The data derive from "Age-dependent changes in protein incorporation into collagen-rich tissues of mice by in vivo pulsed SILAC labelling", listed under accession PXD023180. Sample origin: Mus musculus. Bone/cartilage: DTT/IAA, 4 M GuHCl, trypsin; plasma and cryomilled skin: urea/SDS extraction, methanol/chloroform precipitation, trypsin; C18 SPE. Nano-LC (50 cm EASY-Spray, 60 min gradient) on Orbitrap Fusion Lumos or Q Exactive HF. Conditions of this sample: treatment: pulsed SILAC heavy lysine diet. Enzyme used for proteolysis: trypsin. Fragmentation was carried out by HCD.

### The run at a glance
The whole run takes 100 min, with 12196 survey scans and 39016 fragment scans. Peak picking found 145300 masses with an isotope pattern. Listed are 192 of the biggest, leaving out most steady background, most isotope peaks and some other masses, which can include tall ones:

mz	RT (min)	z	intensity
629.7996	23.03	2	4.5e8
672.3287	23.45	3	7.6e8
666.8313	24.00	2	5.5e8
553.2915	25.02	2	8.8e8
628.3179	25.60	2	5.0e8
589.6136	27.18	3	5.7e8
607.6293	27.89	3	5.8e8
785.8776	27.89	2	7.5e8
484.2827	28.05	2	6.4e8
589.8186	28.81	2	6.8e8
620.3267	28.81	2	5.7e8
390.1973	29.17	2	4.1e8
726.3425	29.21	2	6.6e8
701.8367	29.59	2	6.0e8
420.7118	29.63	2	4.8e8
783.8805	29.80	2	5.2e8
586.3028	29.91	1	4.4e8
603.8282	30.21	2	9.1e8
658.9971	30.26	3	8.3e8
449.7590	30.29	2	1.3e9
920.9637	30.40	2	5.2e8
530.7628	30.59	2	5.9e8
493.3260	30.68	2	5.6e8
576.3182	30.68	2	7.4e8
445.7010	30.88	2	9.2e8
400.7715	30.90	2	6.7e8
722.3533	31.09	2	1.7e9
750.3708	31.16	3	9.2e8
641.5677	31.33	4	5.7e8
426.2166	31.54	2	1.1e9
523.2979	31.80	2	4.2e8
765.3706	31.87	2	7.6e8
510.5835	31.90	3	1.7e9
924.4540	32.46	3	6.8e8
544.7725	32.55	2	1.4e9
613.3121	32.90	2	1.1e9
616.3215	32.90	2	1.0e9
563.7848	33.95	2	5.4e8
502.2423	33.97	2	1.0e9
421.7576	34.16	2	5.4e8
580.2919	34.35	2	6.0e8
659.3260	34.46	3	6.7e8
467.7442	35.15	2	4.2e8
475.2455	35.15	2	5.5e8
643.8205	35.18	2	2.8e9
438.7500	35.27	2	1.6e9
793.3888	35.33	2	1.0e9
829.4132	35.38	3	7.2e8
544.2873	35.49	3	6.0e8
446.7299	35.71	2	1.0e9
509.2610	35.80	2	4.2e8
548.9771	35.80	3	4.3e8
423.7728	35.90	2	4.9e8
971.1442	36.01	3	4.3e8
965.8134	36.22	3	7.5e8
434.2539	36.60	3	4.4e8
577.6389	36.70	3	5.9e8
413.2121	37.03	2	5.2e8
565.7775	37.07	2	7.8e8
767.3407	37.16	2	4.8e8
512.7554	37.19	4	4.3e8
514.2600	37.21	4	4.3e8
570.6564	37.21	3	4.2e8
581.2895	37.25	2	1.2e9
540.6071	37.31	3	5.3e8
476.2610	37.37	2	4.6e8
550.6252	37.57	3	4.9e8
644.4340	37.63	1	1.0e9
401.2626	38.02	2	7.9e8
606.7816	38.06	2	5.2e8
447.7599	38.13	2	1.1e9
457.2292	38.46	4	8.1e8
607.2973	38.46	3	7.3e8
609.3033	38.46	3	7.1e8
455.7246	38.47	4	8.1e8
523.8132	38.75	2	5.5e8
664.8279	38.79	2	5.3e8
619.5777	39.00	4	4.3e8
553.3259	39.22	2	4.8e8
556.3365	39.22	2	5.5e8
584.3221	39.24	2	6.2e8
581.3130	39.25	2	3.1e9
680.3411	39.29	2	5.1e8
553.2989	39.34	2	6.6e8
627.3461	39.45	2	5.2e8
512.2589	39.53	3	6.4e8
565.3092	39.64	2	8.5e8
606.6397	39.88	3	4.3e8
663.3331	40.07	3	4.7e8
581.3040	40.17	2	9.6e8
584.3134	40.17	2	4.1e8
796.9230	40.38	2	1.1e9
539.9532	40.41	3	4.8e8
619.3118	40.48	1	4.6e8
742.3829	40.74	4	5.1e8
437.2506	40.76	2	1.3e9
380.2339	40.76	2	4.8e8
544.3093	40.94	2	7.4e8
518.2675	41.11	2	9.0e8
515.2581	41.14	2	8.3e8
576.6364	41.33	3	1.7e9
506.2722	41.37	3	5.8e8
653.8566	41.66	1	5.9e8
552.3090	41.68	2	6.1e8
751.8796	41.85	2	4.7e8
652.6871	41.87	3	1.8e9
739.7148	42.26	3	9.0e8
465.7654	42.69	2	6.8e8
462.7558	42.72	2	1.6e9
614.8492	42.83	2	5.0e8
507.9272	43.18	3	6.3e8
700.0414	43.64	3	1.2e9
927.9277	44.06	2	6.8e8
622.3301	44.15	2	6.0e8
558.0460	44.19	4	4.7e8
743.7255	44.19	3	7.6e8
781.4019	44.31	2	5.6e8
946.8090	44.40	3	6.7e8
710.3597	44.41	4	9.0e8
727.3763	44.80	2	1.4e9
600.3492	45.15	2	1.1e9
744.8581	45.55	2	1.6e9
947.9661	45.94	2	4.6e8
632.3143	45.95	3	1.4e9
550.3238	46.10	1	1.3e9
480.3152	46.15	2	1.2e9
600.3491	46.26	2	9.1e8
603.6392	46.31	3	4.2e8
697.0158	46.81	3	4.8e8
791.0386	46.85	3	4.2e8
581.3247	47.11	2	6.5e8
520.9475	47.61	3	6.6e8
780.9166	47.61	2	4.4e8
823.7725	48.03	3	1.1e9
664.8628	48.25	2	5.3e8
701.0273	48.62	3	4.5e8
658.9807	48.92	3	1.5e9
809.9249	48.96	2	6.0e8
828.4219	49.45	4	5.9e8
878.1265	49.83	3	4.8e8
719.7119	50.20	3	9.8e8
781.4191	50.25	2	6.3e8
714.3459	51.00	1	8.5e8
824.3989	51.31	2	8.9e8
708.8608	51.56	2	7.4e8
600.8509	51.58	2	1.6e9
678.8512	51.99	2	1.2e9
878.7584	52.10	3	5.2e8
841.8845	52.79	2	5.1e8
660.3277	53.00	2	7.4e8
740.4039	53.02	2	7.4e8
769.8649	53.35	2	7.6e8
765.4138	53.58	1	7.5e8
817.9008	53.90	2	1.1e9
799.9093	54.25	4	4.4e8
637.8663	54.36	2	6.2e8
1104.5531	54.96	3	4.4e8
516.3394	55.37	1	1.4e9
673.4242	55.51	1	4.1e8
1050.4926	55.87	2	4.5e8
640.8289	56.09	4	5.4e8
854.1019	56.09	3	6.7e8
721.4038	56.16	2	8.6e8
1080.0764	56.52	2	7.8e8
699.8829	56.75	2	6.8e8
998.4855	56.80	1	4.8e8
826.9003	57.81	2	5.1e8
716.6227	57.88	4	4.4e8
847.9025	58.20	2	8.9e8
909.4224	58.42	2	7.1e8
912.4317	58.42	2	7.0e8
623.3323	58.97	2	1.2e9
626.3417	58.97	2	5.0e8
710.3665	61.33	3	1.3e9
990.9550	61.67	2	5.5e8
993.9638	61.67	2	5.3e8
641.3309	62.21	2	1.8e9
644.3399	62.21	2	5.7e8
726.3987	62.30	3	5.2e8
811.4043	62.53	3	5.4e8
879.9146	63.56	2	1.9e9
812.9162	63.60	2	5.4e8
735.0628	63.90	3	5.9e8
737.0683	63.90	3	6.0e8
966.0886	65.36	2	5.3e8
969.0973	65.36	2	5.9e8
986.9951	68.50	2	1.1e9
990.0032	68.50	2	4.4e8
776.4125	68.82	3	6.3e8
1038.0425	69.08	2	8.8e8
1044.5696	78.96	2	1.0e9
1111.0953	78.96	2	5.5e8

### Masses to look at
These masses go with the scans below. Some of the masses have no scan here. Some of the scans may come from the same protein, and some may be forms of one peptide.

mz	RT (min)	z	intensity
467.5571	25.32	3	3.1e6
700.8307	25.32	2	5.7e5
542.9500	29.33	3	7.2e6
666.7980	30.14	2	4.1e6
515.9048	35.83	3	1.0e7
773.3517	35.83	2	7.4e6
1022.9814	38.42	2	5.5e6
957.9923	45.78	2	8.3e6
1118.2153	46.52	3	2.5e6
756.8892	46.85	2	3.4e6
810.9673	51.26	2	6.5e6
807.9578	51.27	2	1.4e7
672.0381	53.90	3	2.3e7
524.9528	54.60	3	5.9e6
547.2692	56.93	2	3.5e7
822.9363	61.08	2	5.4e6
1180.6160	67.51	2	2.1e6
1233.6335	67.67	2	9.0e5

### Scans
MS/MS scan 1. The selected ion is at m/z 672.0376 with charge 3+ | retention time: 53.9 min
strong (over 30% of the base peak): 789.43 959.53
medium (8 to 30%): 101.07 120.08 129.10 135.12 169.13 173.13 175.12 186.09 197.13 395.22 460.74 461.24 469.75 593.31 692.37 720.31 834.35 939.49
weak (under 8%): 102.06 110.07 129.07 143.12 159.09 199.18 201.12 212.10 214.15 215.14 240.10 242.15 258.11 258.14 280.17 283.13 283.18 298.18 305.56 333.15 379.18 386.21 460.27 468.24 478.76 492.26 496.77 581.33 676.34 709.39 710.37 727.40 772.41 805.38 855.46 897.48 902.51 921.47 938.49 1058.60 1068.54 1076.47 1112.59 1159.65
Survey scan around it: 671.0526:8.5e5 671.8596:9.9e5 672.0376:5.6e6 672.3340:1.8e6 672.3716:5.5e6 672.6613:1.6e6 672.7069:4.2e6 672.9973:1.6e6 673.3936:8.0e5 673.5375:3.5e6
Candidates:
1. QLKDIEQTVGLPVTLTCR [99%]
Source protein: Titin (Ttn, A2ASS6)
Peak annotations:
a1: 101.07
immonium E: 102.06
internal-PV-CO: 169.13
internal-TV-CO: 173.13
y1: 175.12
internal-PV: 197.13
internal-TV: 201.12
a2: 214.15
internal-TL: 215.14
internal-EQ-H2O: 240.10
b2: 242.15
internal-EQ: 258.11
internal-TVG: 258.14
internal-PVT-H2O: 280.17
internal-PVT: 298.18
y3: 379.18
y7-H2O++: 386.21
y7++: 395.22
b4-NH3: 468.24
b8-H2O++: 469.75
b8++: 478.76
y4: 492.26
b5-NH3: 581.33
y5: 593.31
y6: 692.37
b6-H2O: 709.39
b6-NH3: 710.37
b6: 727.40
y7-NH3: 772.41
y7: 789.43
b7: 855.46
y8: 902.51
b8-H2O: 938.49
y9: 959.53
y10: 1058.60
b10: 1112.59
y11: 1159.65

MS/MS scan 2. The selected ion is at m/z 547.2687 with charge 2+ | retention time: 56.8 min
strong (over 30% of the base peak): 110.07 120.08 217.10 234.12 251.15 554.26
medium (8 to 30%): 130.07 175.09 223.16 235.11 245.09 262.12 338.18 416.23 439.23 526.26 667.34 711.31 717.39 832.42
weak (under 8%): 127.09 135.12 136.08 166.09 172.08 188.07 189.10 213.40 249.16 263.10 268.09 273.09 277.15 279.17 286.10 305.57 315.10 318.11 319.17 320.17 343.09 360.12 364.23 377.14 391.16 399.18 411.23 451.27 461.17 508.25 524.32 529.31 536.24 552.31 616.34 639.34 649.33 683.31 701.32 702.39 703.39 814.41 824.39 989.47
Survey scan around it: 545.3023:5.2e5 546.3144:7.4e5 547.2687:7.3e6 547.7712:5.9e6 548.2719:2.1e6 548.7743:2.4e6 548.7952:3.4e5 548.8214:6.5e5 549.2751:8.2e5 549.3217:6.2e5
Candidates:
1. NFDTSLHIF [99%]
Source protein: Titin (Ttn, A2ASS6)
Peak annotations:
immonium H: 110.07
immonium F: 120.08
y1: 166.09
internal-LH-CO: 223.16
a2: 234.12
internal-FD-CO: 235.11
b2-NH3: 245.09
internal-LH: 251.15
b2: 262.12
internal-FD: 263.10
y2: 279.17
internal-SLH-H2O: 320.17
internal-SLH: 338.18
b3-NH3: 360.12
internal-LHI: 364.23
b3: 377.14
b7-H2O++: 399.18
y3: 416.23
internal-TSLH: 439.23
internal-SLHI: 451.27
b4-NH3: 461.17
y4: 529.31
y5: 616.34
y6: 717.39
y7-H2O: 814.41
y7: 832.42

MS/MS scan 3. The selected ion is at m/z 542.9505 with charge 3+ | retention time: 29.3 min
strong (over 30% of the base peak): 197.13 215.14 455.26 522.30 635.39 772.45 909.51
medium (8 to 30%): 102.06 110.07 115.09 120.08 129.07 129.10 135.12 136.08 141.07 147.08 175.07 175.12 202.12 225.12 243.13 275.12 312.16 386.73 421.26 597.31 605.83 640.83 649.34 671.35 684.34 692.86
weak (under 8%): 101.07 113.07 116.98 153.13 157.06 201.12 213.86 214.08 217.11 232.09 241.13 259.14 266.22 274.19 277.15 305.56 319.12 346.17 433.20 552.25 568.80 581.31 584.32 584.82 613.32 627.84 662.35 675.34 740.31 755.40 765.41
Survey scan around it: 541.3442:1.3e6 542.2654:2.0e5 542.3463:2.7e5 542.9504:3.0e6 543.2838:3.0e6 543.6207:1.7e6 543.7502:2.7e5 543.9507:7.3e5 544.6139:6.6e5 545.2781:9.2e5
Candidates:
1. ELSSGSR[Deamidated]HHITFVR [90%]
Source protein: Titin (Ttn, A2ASS6)
Peak annotations:
a1: 102.06
immonium H: 110.07
immonium F: 120.08
internal-SS-CO: 147.08
internal-SS-H2O: 157.06
internal-SS: 175.07
y1: 175.12
internal-LS: 201.12
internal-SSG-H2O: 214.08
a2: 215.14
b2-H2O: 225.12
internal-SSG: 232.09
b2: 243.13
y2: 274.19
internal-HH: 275.12
b3-H2O: 312.16
internal-SSGS: 319.12
y6++: 386.73
y3: 421.26
y7++: 455.26
y4: 522.30
y9-NH3++: 568.80
y10-NH3++: 597.31
y10++: 605.83
y5: 635.39
y11-NH3++: 640.83
y11++: 649.34
y12-NH3++: 684.34
y12++: 692.86
y6: 772.45
y7: 909.51

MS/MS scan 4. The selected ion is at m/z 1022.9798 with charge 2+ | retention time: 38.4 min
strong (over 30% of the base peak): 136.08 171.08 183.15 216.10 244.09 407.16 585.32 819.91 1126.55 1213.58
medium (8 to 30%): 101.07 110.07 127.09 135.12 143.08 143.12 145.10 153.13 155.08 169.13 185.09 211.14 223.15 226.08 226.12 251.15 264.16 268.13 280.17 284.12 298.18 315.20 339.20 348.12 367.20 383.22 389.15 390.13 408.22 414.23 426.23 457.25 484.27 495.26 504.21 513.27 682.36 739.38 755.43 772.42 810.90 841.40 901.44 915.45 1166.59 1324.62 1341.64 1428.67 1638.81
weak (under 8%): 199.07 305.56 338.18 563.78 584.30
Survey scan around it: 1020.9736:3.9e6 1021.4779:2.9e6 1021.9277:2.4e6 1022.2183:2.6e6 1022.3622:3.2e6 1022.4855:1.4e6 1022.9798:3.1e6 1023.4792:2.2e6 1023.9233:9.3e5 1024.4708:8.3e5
Candidates:
1. NEYPLSQSPNC[Carbamidomethyl]GITTTEK[Label:13C(6)] [99%]
Source protein: Titin (Ttn, A2ASS6)
Peak annotations:
immonium Q: 101.07
y1-H2O: 135.12
immonium Y: 136.08
y1: 153.13
internal-PL-CO: 183.15
internal-SP: 185.09
internal-PL: 211.14
a2: 216.10
b2-H2O: 226.08
b2: 244.09
y2-H2O: 264.16
internal-PLS-H2O: 280.17
internal-PLS: 298.18
y3: 383.22
b3-H2O: 389.15
b3-NH3: 390.13
b3: 407.16
internal-PLSQ: 426.23
y4: 484.27
b4: 504.21
internal-PLSQS: 513.27
y10++: 563.78
y5: 585.32
y7: 755.43
y15-H2O++: 810.90
y15++: 819.91
y16++: 901.44
y8: 915.45
y10: 1126.55
y11: 1213.58
y12-NH3: 1324.62
y12: 1341.64
y13: 1428.67
y15: 1638.81

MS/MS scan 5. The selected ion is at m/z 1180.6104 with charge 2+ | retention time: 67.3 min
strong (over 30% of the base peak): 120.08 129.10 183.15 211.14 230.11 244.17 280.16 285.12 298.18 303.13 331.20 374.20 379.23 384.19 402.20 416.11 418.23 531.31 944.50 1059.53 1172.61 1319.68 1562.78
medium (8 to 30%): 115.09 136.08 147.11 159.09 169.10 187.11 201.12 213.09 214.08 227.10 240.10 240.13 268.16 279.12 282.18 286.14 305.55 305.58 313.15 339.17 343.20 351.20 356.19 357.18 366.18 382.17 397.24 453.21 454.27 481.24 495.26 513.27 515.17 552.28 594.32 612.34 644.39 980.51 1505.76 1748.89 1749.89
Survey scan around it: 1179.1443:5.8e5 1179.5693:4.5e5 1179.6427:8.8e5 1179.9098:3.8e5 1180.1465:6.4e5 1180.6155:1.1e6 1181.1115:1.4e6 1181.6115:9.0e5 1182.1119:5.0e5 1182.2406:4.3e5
Candidates:
1. VSGSAPISVGWFLDGNEIISSPK [99%]
Source protein: Titin (Ttn, A2ASS6)
Peak annotations:
immonium F: 120.08
y1-H2O: 129.10
y1: 147.11
immonium W: 159.09
b2-H2O: 169.10
internal-PI-CO: 183.15
b2: 187.11
internal-IS: 201.12
internal-PI: 211.14
y2: 244.17
internal-PIS-H2O: 280.16
internal-API: 282.18
internal-LDG: 286.14
internal-PIS: 298.18
internal-SGSA: 303.13
b4-H2O: 313.15
y3: 331.20
internal-NEI-H2O: 339.17
internal-NEI: 357.18
a5: 374.20
b5-H2O: 384.19
internal-PISV: 397.24
b5: 402.20
y4: 418.23
internal-PISVG: 454.27
b6-H2O: 481.24
y5: 531.31
b7-H2O: 594.32
b7: 612.34
y6: 644.39
y9: 944.50
y10: 1059.53
y11: 1172.61
y12: 1319.68
y13: 1505.76
y14: 1562.78
y16: 1748.89
y16 13C: 1749.89

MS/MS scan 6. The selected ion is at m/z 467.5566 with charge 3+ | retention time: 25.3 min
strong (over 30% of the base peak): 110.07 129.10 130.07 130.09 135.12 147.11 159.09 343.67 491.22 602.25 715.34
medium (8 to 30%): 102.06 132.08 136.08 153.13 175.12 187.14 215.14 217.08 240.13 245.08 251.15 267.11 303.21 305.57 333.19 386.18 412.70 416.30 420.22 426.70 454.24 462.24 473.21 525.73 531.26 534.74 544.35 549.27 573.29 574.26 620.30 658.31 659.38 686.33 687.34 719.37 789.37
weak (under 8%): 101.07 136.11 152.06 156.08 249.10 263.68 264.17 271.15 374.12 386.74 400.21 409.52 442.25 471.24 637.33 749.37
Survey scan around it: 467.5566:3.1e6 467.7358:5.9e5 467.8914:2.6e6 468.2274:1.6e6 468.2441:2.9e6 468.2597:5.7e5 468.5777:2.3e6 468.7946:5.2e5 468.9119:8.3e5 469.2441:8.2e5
Candidates:
1. RNDSELHESWK [99%]
Source protein: Titin (Ttn, A2ASS6)
Peak annotations:
immonium E: 102.06
immonium H: 110.07
y1-H2O: 129.10
y1-NH3: 130.09
y1: 147.11
immonium W: 159.09
internal-SE: 217.08
internal-HE-H2O: 249.10
internal-LH: 251.15
internal-HE: 267.11
b2: 271.15
y2: 333.19
y5++: 343.67
b3: 386.18
y6++: 400.21
y3: 420.22
b7++: 426.70
b4: 473.21
b8++: 491.22
b9-H2O++: 525.73
y4-H2O: 531.26
b9++: 534.74
y4: 549.27
a5: 574.26
b5: 602.25
y5: 686.33
b6: 715.34

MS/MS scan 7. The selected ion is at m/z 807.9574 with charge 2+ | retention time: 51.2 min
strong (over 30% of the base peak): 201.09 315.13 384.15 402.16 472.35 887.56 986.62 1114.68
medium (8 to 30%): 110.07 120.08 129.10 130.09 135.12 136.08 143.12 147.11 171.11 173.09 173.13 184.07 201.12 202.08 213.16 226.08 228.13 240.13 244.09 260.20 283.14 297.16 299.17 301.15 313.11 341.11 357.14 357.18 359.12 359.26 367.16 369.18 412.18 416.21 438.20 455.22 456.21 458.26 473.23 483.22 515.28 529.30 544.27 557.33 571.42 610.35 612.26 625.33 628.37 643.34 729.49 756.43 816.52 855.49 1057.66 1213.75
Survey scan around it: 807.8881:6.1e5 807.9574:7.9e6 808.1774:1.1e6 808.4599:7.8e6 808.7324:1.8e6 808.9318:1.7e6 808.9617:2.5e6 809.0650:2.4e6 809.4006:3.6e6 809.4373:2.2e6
Candidates:
1. AENSVGAVASSAVLVIK [99%]
Source protein: Titin (Ttn, A2ASS6)
Peak annotations:
y1-H2O: 129.10
y1-NH3: 130.09
internal-AV-CO: 143.12
y1: 147.11
internal-AV: 171.11
a2: 173.09
internal-NS-H2O: 184.07
b2: 201.09
internal-NS: 202.08
internal-VL: 213.16
internal-EN-H2O: 226.08
internal-VGA: 228.13
internal-EN: 244.09
y2: 260.20
internal-NSV-H2O: 283.14
internal-GAVA: 299.17
internal-NSV: 301.15
b3: 315.13
y3: 359.26
b4-H2O: 384.15
b4: 402.16
y4: 472.35
b5-H2O: 483.22
y5: 571.42
b7-NH3: 612.26
y7: 729.49
y8: 816.52
y9: 887.56
y10: 986.62
y11: 1057.66
y12: 1114.68
y13: 1213.75

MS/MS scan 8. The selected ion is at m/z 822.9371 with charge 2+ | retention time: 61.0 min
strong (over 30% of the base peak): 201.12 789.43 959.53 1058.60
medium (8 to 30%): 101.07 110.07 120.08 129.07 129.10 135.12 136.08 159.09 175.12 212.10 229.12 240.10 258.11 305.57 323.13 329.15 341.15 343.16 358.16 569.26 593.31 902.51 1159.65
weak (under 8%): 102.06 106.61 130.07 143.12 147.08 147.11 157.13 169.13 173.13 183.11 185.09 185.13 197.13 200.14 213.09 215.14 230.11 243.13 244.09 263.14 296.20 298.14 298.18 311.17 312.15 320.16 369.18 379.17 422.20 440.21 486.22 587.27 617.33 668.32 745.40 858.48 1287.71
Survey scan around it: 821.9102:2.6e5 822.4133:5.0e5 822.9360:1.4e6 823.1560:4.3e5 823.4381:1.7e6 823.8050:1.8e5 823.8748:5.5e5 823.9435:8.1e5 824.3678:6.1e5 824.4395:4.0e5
Relative to scan 1, the neutral mass is about 369.23 Da lighter. The peaks in common include that scan's y1, y3, y5, y7, y8, y9, y10 and y11. Shifted by that mass: scan 1's b6 to 358.16 (b3 here), b7 to 486.22 (b4 here).
Candidates:
1. DIEQTVGLPVTLTCR [99%]
Source protein: Titin (Ttn, A2ASS6)
Peak annotations:
immonium Q: 101.07
immonium E: 102.06
internal-PV-CO: 169.13
y1: 175.12
internal-PV: 197.13
a2: 201.12
internal-QT-H2O: 212.10
internal-TL: 215.14
b2: 229.12
internal-QT: 230.11
internal-EQ-H2O: 240.10
internal-IE: 243.13
internal-EQ: 258.11
internal-PVT: 298.18
b3: 358.16
y3: 379.17
b4: 486.22
b5-H2O: 569.26
b5: 587.27
y5: 593.31
b6-H2O: 668.32
y7: 789.43
y8: 902.51
y9: 959.53
y10: 1058.60
y11: 1159.65
y12: 1287.71

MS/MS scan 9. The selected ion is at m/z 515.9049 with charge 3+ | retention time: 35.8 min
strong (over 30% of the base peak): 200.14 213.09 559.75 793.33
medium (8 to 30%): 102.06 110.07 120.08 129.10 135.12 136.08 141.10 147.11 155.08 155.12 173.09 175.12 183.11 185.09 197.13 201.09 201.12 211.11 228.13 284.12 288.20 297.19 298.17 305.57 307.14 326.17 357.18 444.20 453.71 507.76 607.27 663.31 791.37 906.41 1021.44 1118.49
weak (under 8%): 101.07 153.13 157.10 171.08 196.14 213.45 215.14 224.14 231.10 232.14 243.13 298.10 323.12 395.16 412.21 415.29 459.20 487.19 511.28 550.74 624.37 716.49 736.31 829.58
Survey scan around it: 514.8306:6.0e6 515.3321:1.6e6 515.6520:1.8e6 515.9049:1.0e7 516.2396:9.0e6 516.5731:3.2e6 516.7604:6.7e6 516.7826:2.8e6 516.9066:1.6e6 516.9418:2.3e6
Candidates:
1. NLEAPDIGEYHC[Carbamidomethyl]K [99%]
Source protein: Titin (Ttn, A2ASS6)
Peak annotations:
immonium E: 102.06
immonium H: 110.07
y1-H2O: 129.10
immonium Y: 136.08
y1: 147.11
internal-EA-CO: 173.09
internal-PD-CO: 185.09
a2: 200.14
internal-EA: 201.09
b2-NH3: 211.11
internal-PD: 213.09
internal-LE-CO: 215.14
b2: 228.13
internal-LE: 243.13
internal-APD: 284.12
internal-HC[Carbamidomethyl]: 298.10
y2: 307.14
internal-PDI: 326.17
b3: 357.18
y3: 444.20
y7++: 453.71
internal-GEYH: 487.19
y9-H2O++: 550.74
y9++: 559.75
y4: 607.27
y5: 736.31
y6: 793.33
y7: 906.41
y8: 1021.44
y9: 1118.49

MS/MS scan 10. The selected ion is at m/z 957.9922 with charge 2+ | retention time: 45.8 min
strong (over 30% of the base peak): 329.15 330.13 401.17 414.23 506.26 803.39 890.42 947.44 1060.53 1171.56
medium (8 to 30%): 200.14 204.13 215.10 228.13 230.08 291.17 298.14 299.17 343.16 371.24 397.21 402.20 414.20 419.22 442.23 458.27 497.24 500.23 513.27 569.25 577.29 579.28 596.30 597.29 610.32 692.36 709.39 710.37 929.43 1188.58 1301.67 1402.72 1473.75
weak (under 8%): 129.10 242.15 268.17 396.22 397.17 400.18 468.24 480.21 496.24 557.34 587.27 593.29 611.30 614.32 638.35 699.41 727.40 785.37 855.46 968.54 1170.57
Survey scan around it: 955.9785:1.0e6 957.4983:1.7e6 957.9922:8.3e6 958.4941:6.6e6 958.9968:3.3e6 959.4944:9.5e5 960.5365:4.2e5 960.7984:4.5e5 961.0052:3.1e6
Candidates:
1. VDNIATLQLGSPEASQSGK [99%]
Source protein: Titin (Ttn, A2ASS6)
Peak annotations:
y1-H2O: 129.10
internal-NI-CO: 200.14
y2: 204.13
b2: 215.10
internal-NI: 228.13
internal-DN: 230.08
internal-LQ: 242.15
y3: 291.17
internal-PEA: 298.14
internal-NIA: 299.17
b3: 329.15
internal-DNI: 343.16
y4-NH3: 402.20
internal-DNIA: 414.20
a4: 414.23
y4: 419.22
b4: 442.23
b5-NH3: 496.24
y5: 506.26
b5: 513.27
y6: 577.29
b6-H2O: 596.30
b6-NH3: 597.29
b6: 614.32
b7-H2O: 709.39
b7-NH3: 710.37
b7: 727.40
y8-H2O: 785.37
y8: 803.39
b8: 855.46
y9: 890.42
y10-H2O: 929.43
y10: 947.44
b9: 968.54
y11: 1060.53
y12-H2O: 1170.57
y12-NH3: 1171.56
y12: 1188.58
y13: 1301.67
y14: 1402.72
y15: 1473.75

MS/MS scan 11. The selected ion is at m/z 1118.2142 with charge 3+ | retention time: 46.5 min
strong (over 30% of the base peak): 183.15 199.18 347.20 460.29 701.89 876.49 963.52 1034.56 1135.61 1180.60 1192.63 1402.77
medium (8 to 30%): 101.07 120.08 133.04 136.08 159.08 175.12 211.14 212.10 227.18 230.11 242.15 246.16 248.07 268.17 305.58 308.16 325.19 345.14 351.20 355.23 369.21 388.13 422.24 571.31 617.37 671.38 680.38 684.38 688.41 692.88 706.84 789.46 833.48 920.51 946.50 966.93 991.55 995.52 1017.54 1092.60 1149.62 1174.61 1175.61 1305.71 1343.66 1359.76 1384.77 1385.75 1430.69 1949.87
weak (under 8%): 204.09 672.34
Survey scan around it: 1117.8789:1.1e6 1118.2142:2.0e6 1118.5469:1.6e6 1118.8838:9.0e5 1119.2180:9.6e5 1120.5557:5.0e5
Candidates:
1. ILQTDLSHSGQYSC[Carbamidomethyl]SASNPLGTASSTARLTAR selected as M+2 [45%]
2. ILQTDLSHSGQYSC[Carbamidomethyl]SASN[Deamidated]PLGTASSTARLTAR selected as M+1 [40%]
Either deamidation, or the instrument picked a heavier isotope.
Source protein: Titin (Ttn, A2ASS6)
Peak annotations, assuming the first:
immonium Q: 101.07
immonium C(cam): 133.04
immonium Y: 136.08
y1: 175.12
a2: 199.18
internal-GTA-H2O: 212.10
b2: 227.18
internal-GTA: 230.11
y2: 246.16
internal-PLG: 268.17
internal-NPL: 325.19
internal-QTD: 345.14
y3: 347.20
b3: 355.23
internal-PLGT: 369.21
y4: 460.29
b5: 571.31
b12++: 672.34
y14-NH3++: 692.88
b13-H2O++: 706.84
b18-NH3++: 966.93
b9: 995.52
y12-NH3: 1174.61
b11: 1180.60
b12: 1343.66
b13: 1430.69
b18: 1949.87

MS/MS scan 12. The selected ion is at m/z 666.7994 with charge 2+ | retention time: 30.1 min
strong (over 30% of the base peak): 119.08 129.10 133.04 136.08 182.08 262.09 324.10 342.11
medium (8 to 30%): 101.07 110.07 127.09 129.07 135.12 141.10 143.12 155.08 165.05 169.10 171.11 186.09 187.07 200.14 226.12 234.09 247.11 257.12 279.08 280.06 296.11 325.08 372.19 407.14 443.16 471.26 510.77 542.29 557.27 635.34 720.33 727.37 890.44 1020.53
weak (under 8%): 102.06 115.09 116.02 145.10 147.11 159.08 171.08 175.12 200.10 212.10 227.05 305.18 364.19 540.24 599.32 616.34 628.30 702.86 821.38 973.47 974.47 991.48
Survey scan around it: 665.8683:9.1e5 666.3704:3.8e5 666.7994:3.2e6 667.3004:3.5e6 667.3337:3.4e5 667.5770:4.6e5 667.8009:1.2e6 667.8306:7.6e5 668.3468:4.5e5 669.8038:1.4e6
Candidates:
1. VAKGDAGQYTC[Carbamidomethyl]Y [99%]
Source protein: Titin (Ttn, A2ASS6)
Peak annotations:
immonium Q: 101.07
immonium C(cam): 133.04
immonium Y: 136.08
a2: 143.12
b2: 171.11
y1: 182.08
internal-AGQ: 257.12
y2-H2O: 324.10
y2: 342.11
b8++: 364.19
internal-AKGD: 372.19
y3: 443.16
b5: 471.26
b6: 542.29
b7: 599.32
b8: 727.37
b9: 890.44
b10-H2O: 973.47
b10-H2O 13C: 974.47
b10: 991.48

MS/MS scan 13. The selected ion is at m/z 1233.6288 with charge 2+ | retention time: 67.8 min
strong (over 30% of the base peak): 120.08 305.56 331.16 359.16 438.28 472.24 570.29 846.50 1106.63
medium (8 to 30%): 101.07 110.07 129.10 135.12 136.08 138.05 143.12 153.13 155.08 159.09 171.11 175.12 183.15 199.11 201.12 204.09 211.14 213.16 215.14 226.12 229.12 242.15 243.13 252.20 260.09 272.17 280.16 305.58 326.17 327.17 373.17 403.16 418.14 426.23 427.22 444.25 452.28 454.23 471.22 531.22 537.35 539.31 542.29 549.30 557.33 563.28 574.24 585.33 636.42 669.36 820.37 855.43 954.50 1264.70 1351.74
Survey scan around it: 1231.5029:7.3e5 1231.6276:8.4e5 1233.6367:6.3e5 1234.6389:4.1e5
Candidates:
1. GSDVILQC[Carbamidomethyl]EISGTPPFEVVWVK[Label:13C(6)] [90%]
Source protein: Titin (Ttn, A2ASS6)
Peak annotations:
immonium Q: 101.07
immonium F: 120.08
y1-H2O: 135.12
y1: 153.13
immonium W: 159.09
y2: 252.20
b3: 260.09
a4: 331.16
b4: 359.16
internal-C[Carbamidomethyl]EI: 403.16
internal-QC[Carbamidomethyl]E: 418.14
y3: 438.28
a5: 444.25
b5-H2O: 454.23
internal-PPFE: 471.22
b5: 472.24
internal-LQC[Carbamidomethyl]E: 531.22
y4: 537.35
a6: 557.33
internal-PPFEV: 570.29
b6: 585.33
y5: 636.42
internal-PPFEVV: 669.36
y9: 1106.63
y11: 1264.70
y12: 1351.74

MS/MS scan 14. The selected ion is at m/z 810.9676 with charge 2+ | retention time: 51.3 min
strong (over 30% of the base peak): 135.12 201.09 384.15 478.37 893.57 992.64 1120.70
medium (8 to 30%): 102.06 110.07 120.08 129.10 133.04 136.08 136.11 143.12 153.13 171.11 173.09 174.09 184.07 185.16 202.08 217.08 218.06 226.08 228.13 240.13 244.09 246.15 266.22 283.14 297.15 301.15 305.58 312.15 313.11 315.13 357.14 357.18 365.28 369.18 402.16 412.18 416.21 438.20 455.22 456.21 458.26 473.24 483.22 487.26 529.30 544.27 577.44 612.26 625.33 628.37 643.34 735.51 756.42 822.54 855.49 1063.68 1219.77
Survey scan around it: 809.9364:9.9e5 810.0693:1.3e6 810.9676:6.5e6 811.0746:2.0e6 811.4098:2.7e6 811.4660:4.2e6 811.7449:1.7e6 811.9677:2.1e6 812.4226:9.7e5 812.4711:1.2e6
Relative to scan 7, the neutral mass is about 6.02 Da heavier. The peaks in common include scan 7's b2, b3 and b4. Moved by the same mass: scan 7's y1 to 153.13, y2 to 266.22, y3 to 365.28, y4 to 478.37, y5 to 577.44.
Candidates:
1. AENSVGAVASSAVLVIK[Label:13C(6)] [99%]
Source protein: Titin (Ttn, A2ASS6)
Peak annotations:
immonium E: 102.06
y1-H2O: 135.12
y1-NH3: 136.11
internal-AV-CO: 143.12
y1: 153.13
internal-AV: 171.11
a2: 173.09
internal-NS-CO: 174.09
internal-NS-H2O: 184.07
b2: 201.09
internal-NS: 202.08
internal-EN-H2O: 226.08
internal-VGA: 228.13
internal-EN: 244.09
y2: 266.22
internal-NSV-H2O: 283.14
internal-NSV: 301.15
b3: 315.13
y3: 365.28
b4-H2O: 384.15
b4: 402.16
y4: 478.37
b5-H2O: 483.22
y5: 577.44
b7-NH3: 612.26
y7: 735.51
y8: 822.54
y9: 893.57
y10: 992.64
y11: 1063.68
y12: 1120.70
y13: 1219.77

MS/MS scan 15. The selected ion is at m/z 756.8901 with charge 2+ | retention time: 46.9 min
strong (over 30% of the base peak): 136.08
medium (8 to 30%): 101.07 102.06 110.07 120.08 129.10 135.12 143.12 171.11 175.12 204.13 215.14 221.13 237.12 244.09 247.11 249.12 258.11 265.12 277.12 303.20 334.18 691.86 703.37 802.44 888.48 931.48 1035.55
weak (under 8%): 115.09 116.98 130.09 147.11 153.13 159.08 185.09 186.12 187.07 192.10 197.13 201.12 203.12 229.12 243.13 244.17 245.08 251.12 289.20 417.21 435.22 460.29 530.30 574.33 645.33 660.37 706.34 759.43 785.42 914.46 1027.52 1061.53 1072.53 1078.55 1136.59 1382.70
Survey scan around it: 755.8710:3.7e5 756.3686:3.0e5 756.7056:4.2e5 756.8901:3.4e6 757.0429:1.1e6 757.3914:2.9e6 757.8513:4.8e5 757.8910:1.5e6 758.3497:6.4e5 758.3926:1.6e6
Candidates:
1. GLYTFEVENR[Deamidated]VGK [90%]
Source protein: Titin (Ttn, A2ASS6)
Peak annotations:
immonium E: 102.06
immonium F: 120.08
y1-H2O: 129.10
y1-NH3: 130.09
immonium Y: 136.08
a2: 143.12
y1: 147.11
b2: 171.11
y2-H2O: 186.12
internal-EV-CO: 201.12
y2: 204.13
internal-TF-CO: 221.13
internal-EV: 229.12
internal-YT-CO: 237.12
internal-EN: 244.09
internal-YT-H2O: 247.11
internal-TF: 249.12
internal-YT: 265.12
internal-FE: 277.12
y3: 303.20
b3: 334.18
b4-H2O: 417.21
b4: 435.22
y4: 460.29
y5: 574.33
y6: 703.37
y7-NH3: 785.42
y7: 802.44
y8-NH3: 914.46
y8: 931.48
y9-NH3: 1061.53
y9: 1078.55

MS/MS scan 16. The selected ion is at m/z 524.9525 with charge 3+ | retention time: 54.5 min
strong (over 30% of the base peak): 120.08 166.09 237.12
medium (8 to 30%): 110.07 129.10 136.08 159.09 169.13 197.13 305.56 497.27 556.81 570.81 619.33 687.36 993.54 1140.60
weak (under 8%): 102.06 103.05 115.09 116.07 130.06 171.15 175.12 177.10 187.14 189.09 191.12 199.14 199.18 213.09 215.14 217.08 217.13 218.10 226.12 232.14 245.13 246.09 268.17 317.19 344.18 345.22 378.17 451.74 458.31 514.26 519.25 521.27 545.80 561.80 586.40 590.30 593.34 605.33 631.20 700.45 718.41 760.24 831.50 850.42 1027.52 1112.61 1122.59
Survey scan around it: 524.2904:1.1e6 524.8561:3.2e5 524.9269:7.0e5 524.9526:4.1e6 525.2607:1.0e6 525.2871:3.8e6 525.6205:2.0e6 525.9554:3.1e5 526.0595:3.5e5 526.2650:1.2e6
Candidates:
1. LKDVHETLGFPVAF [85%]
2. none of these [15%]
Source protein: Titin (Ttn, A2ASS6)
Peak annotations:
immonium E: 102.06
immonium H: 110.07
immonium F: 120.08
y1: 166.09
internal-PV-CO: 169.13
internal-TL-CO: 187.14
internal-PV: 197.13
internal-TL: 215.14
internal-FP-CO: 217.13
y2: 237.12
internal-FP: 245.13
internal-PVA: 268.17
internal-ETL: 344.18
b9++: 497.27
b10-H2O++: 561.80
b10++: 570.81
b5: 593.34
b11++: 619.33
b9: 993.54
a10: 1112.61
b10-H2O: 1122.59
b10: 1140.60

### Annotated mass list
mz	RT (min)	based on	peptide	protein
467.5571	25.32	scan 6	RNDSELHESWK	Ttn
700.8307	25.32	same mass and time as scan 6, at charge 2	RNDSELHESWK	Ttn
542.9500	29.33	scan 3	ELSSGSR[Deamidated]HHITFVR	Ttn
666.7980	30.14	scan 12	VAKGDAGQYTC[Carbamidomethyl]Y	Ttn
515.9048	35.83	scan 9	NLEAPDIGEYHC[Carbamidomethyl]K	Ttn
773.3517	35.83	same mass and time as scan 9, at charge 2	NLEAPDIGEYHC[Carbamidomethyl]K	Ttn
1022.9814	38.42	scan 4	NEYPLSQSPNC[Carbamidomethyl]GITTTEK[Label:13C(6)]	Ttn
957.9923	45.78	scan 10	VDNIATLQLGSPEASQSGK	Ttn
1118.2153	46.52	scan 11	ILQTDLSHSGQYSC[Carbamidomethyl]SASNPLGTASSTARLTAR selected as M+2 (uncertain)	Ttn
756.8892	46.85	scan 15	GLYTFEVENR[Deamidated]VGK	Ttn
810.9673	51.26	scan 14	AENSVGAVASSAVLVIK[Label:13C(6)]	Ttn
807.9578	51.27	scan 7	AENSVGAVASSAVLVIK	Ttn
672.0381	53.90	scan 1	QLKDIEQTVGLPVTLTCR	Ttn
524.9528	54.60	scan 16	LKDVHETLGFPVAF	Ttn
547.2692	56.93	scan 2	NFDTSLHIF	Ttn
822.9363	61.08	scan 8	DIEQTVGLPVTLTCR	Ttn
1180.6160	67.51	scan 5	VSGSAPISVGWFLDGNEIISSPK	Ttn
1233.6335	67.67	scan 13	GSDVILQC[Carbamidomethyl]EISGTPPFEVVWVK[Label:13C(6)]	Ttn

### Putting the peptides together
- Scans 1, 2, 3, 4, 5, 6, 7, 8, 9, 10, 11, 12, 13, 14, 15 and 16: 15 peptides of Titin (Ttn, A2ASS6). These scans cover residues 7068-7085, 7122-7153, 7288-7298, 7360-7381, 7398-7419, 7491-7509, 7572-7585, 7601-7613, 7652-7674, 7851-7868, 7982-7998, 8010-8023 and 8162-8173 of its 35213 residues.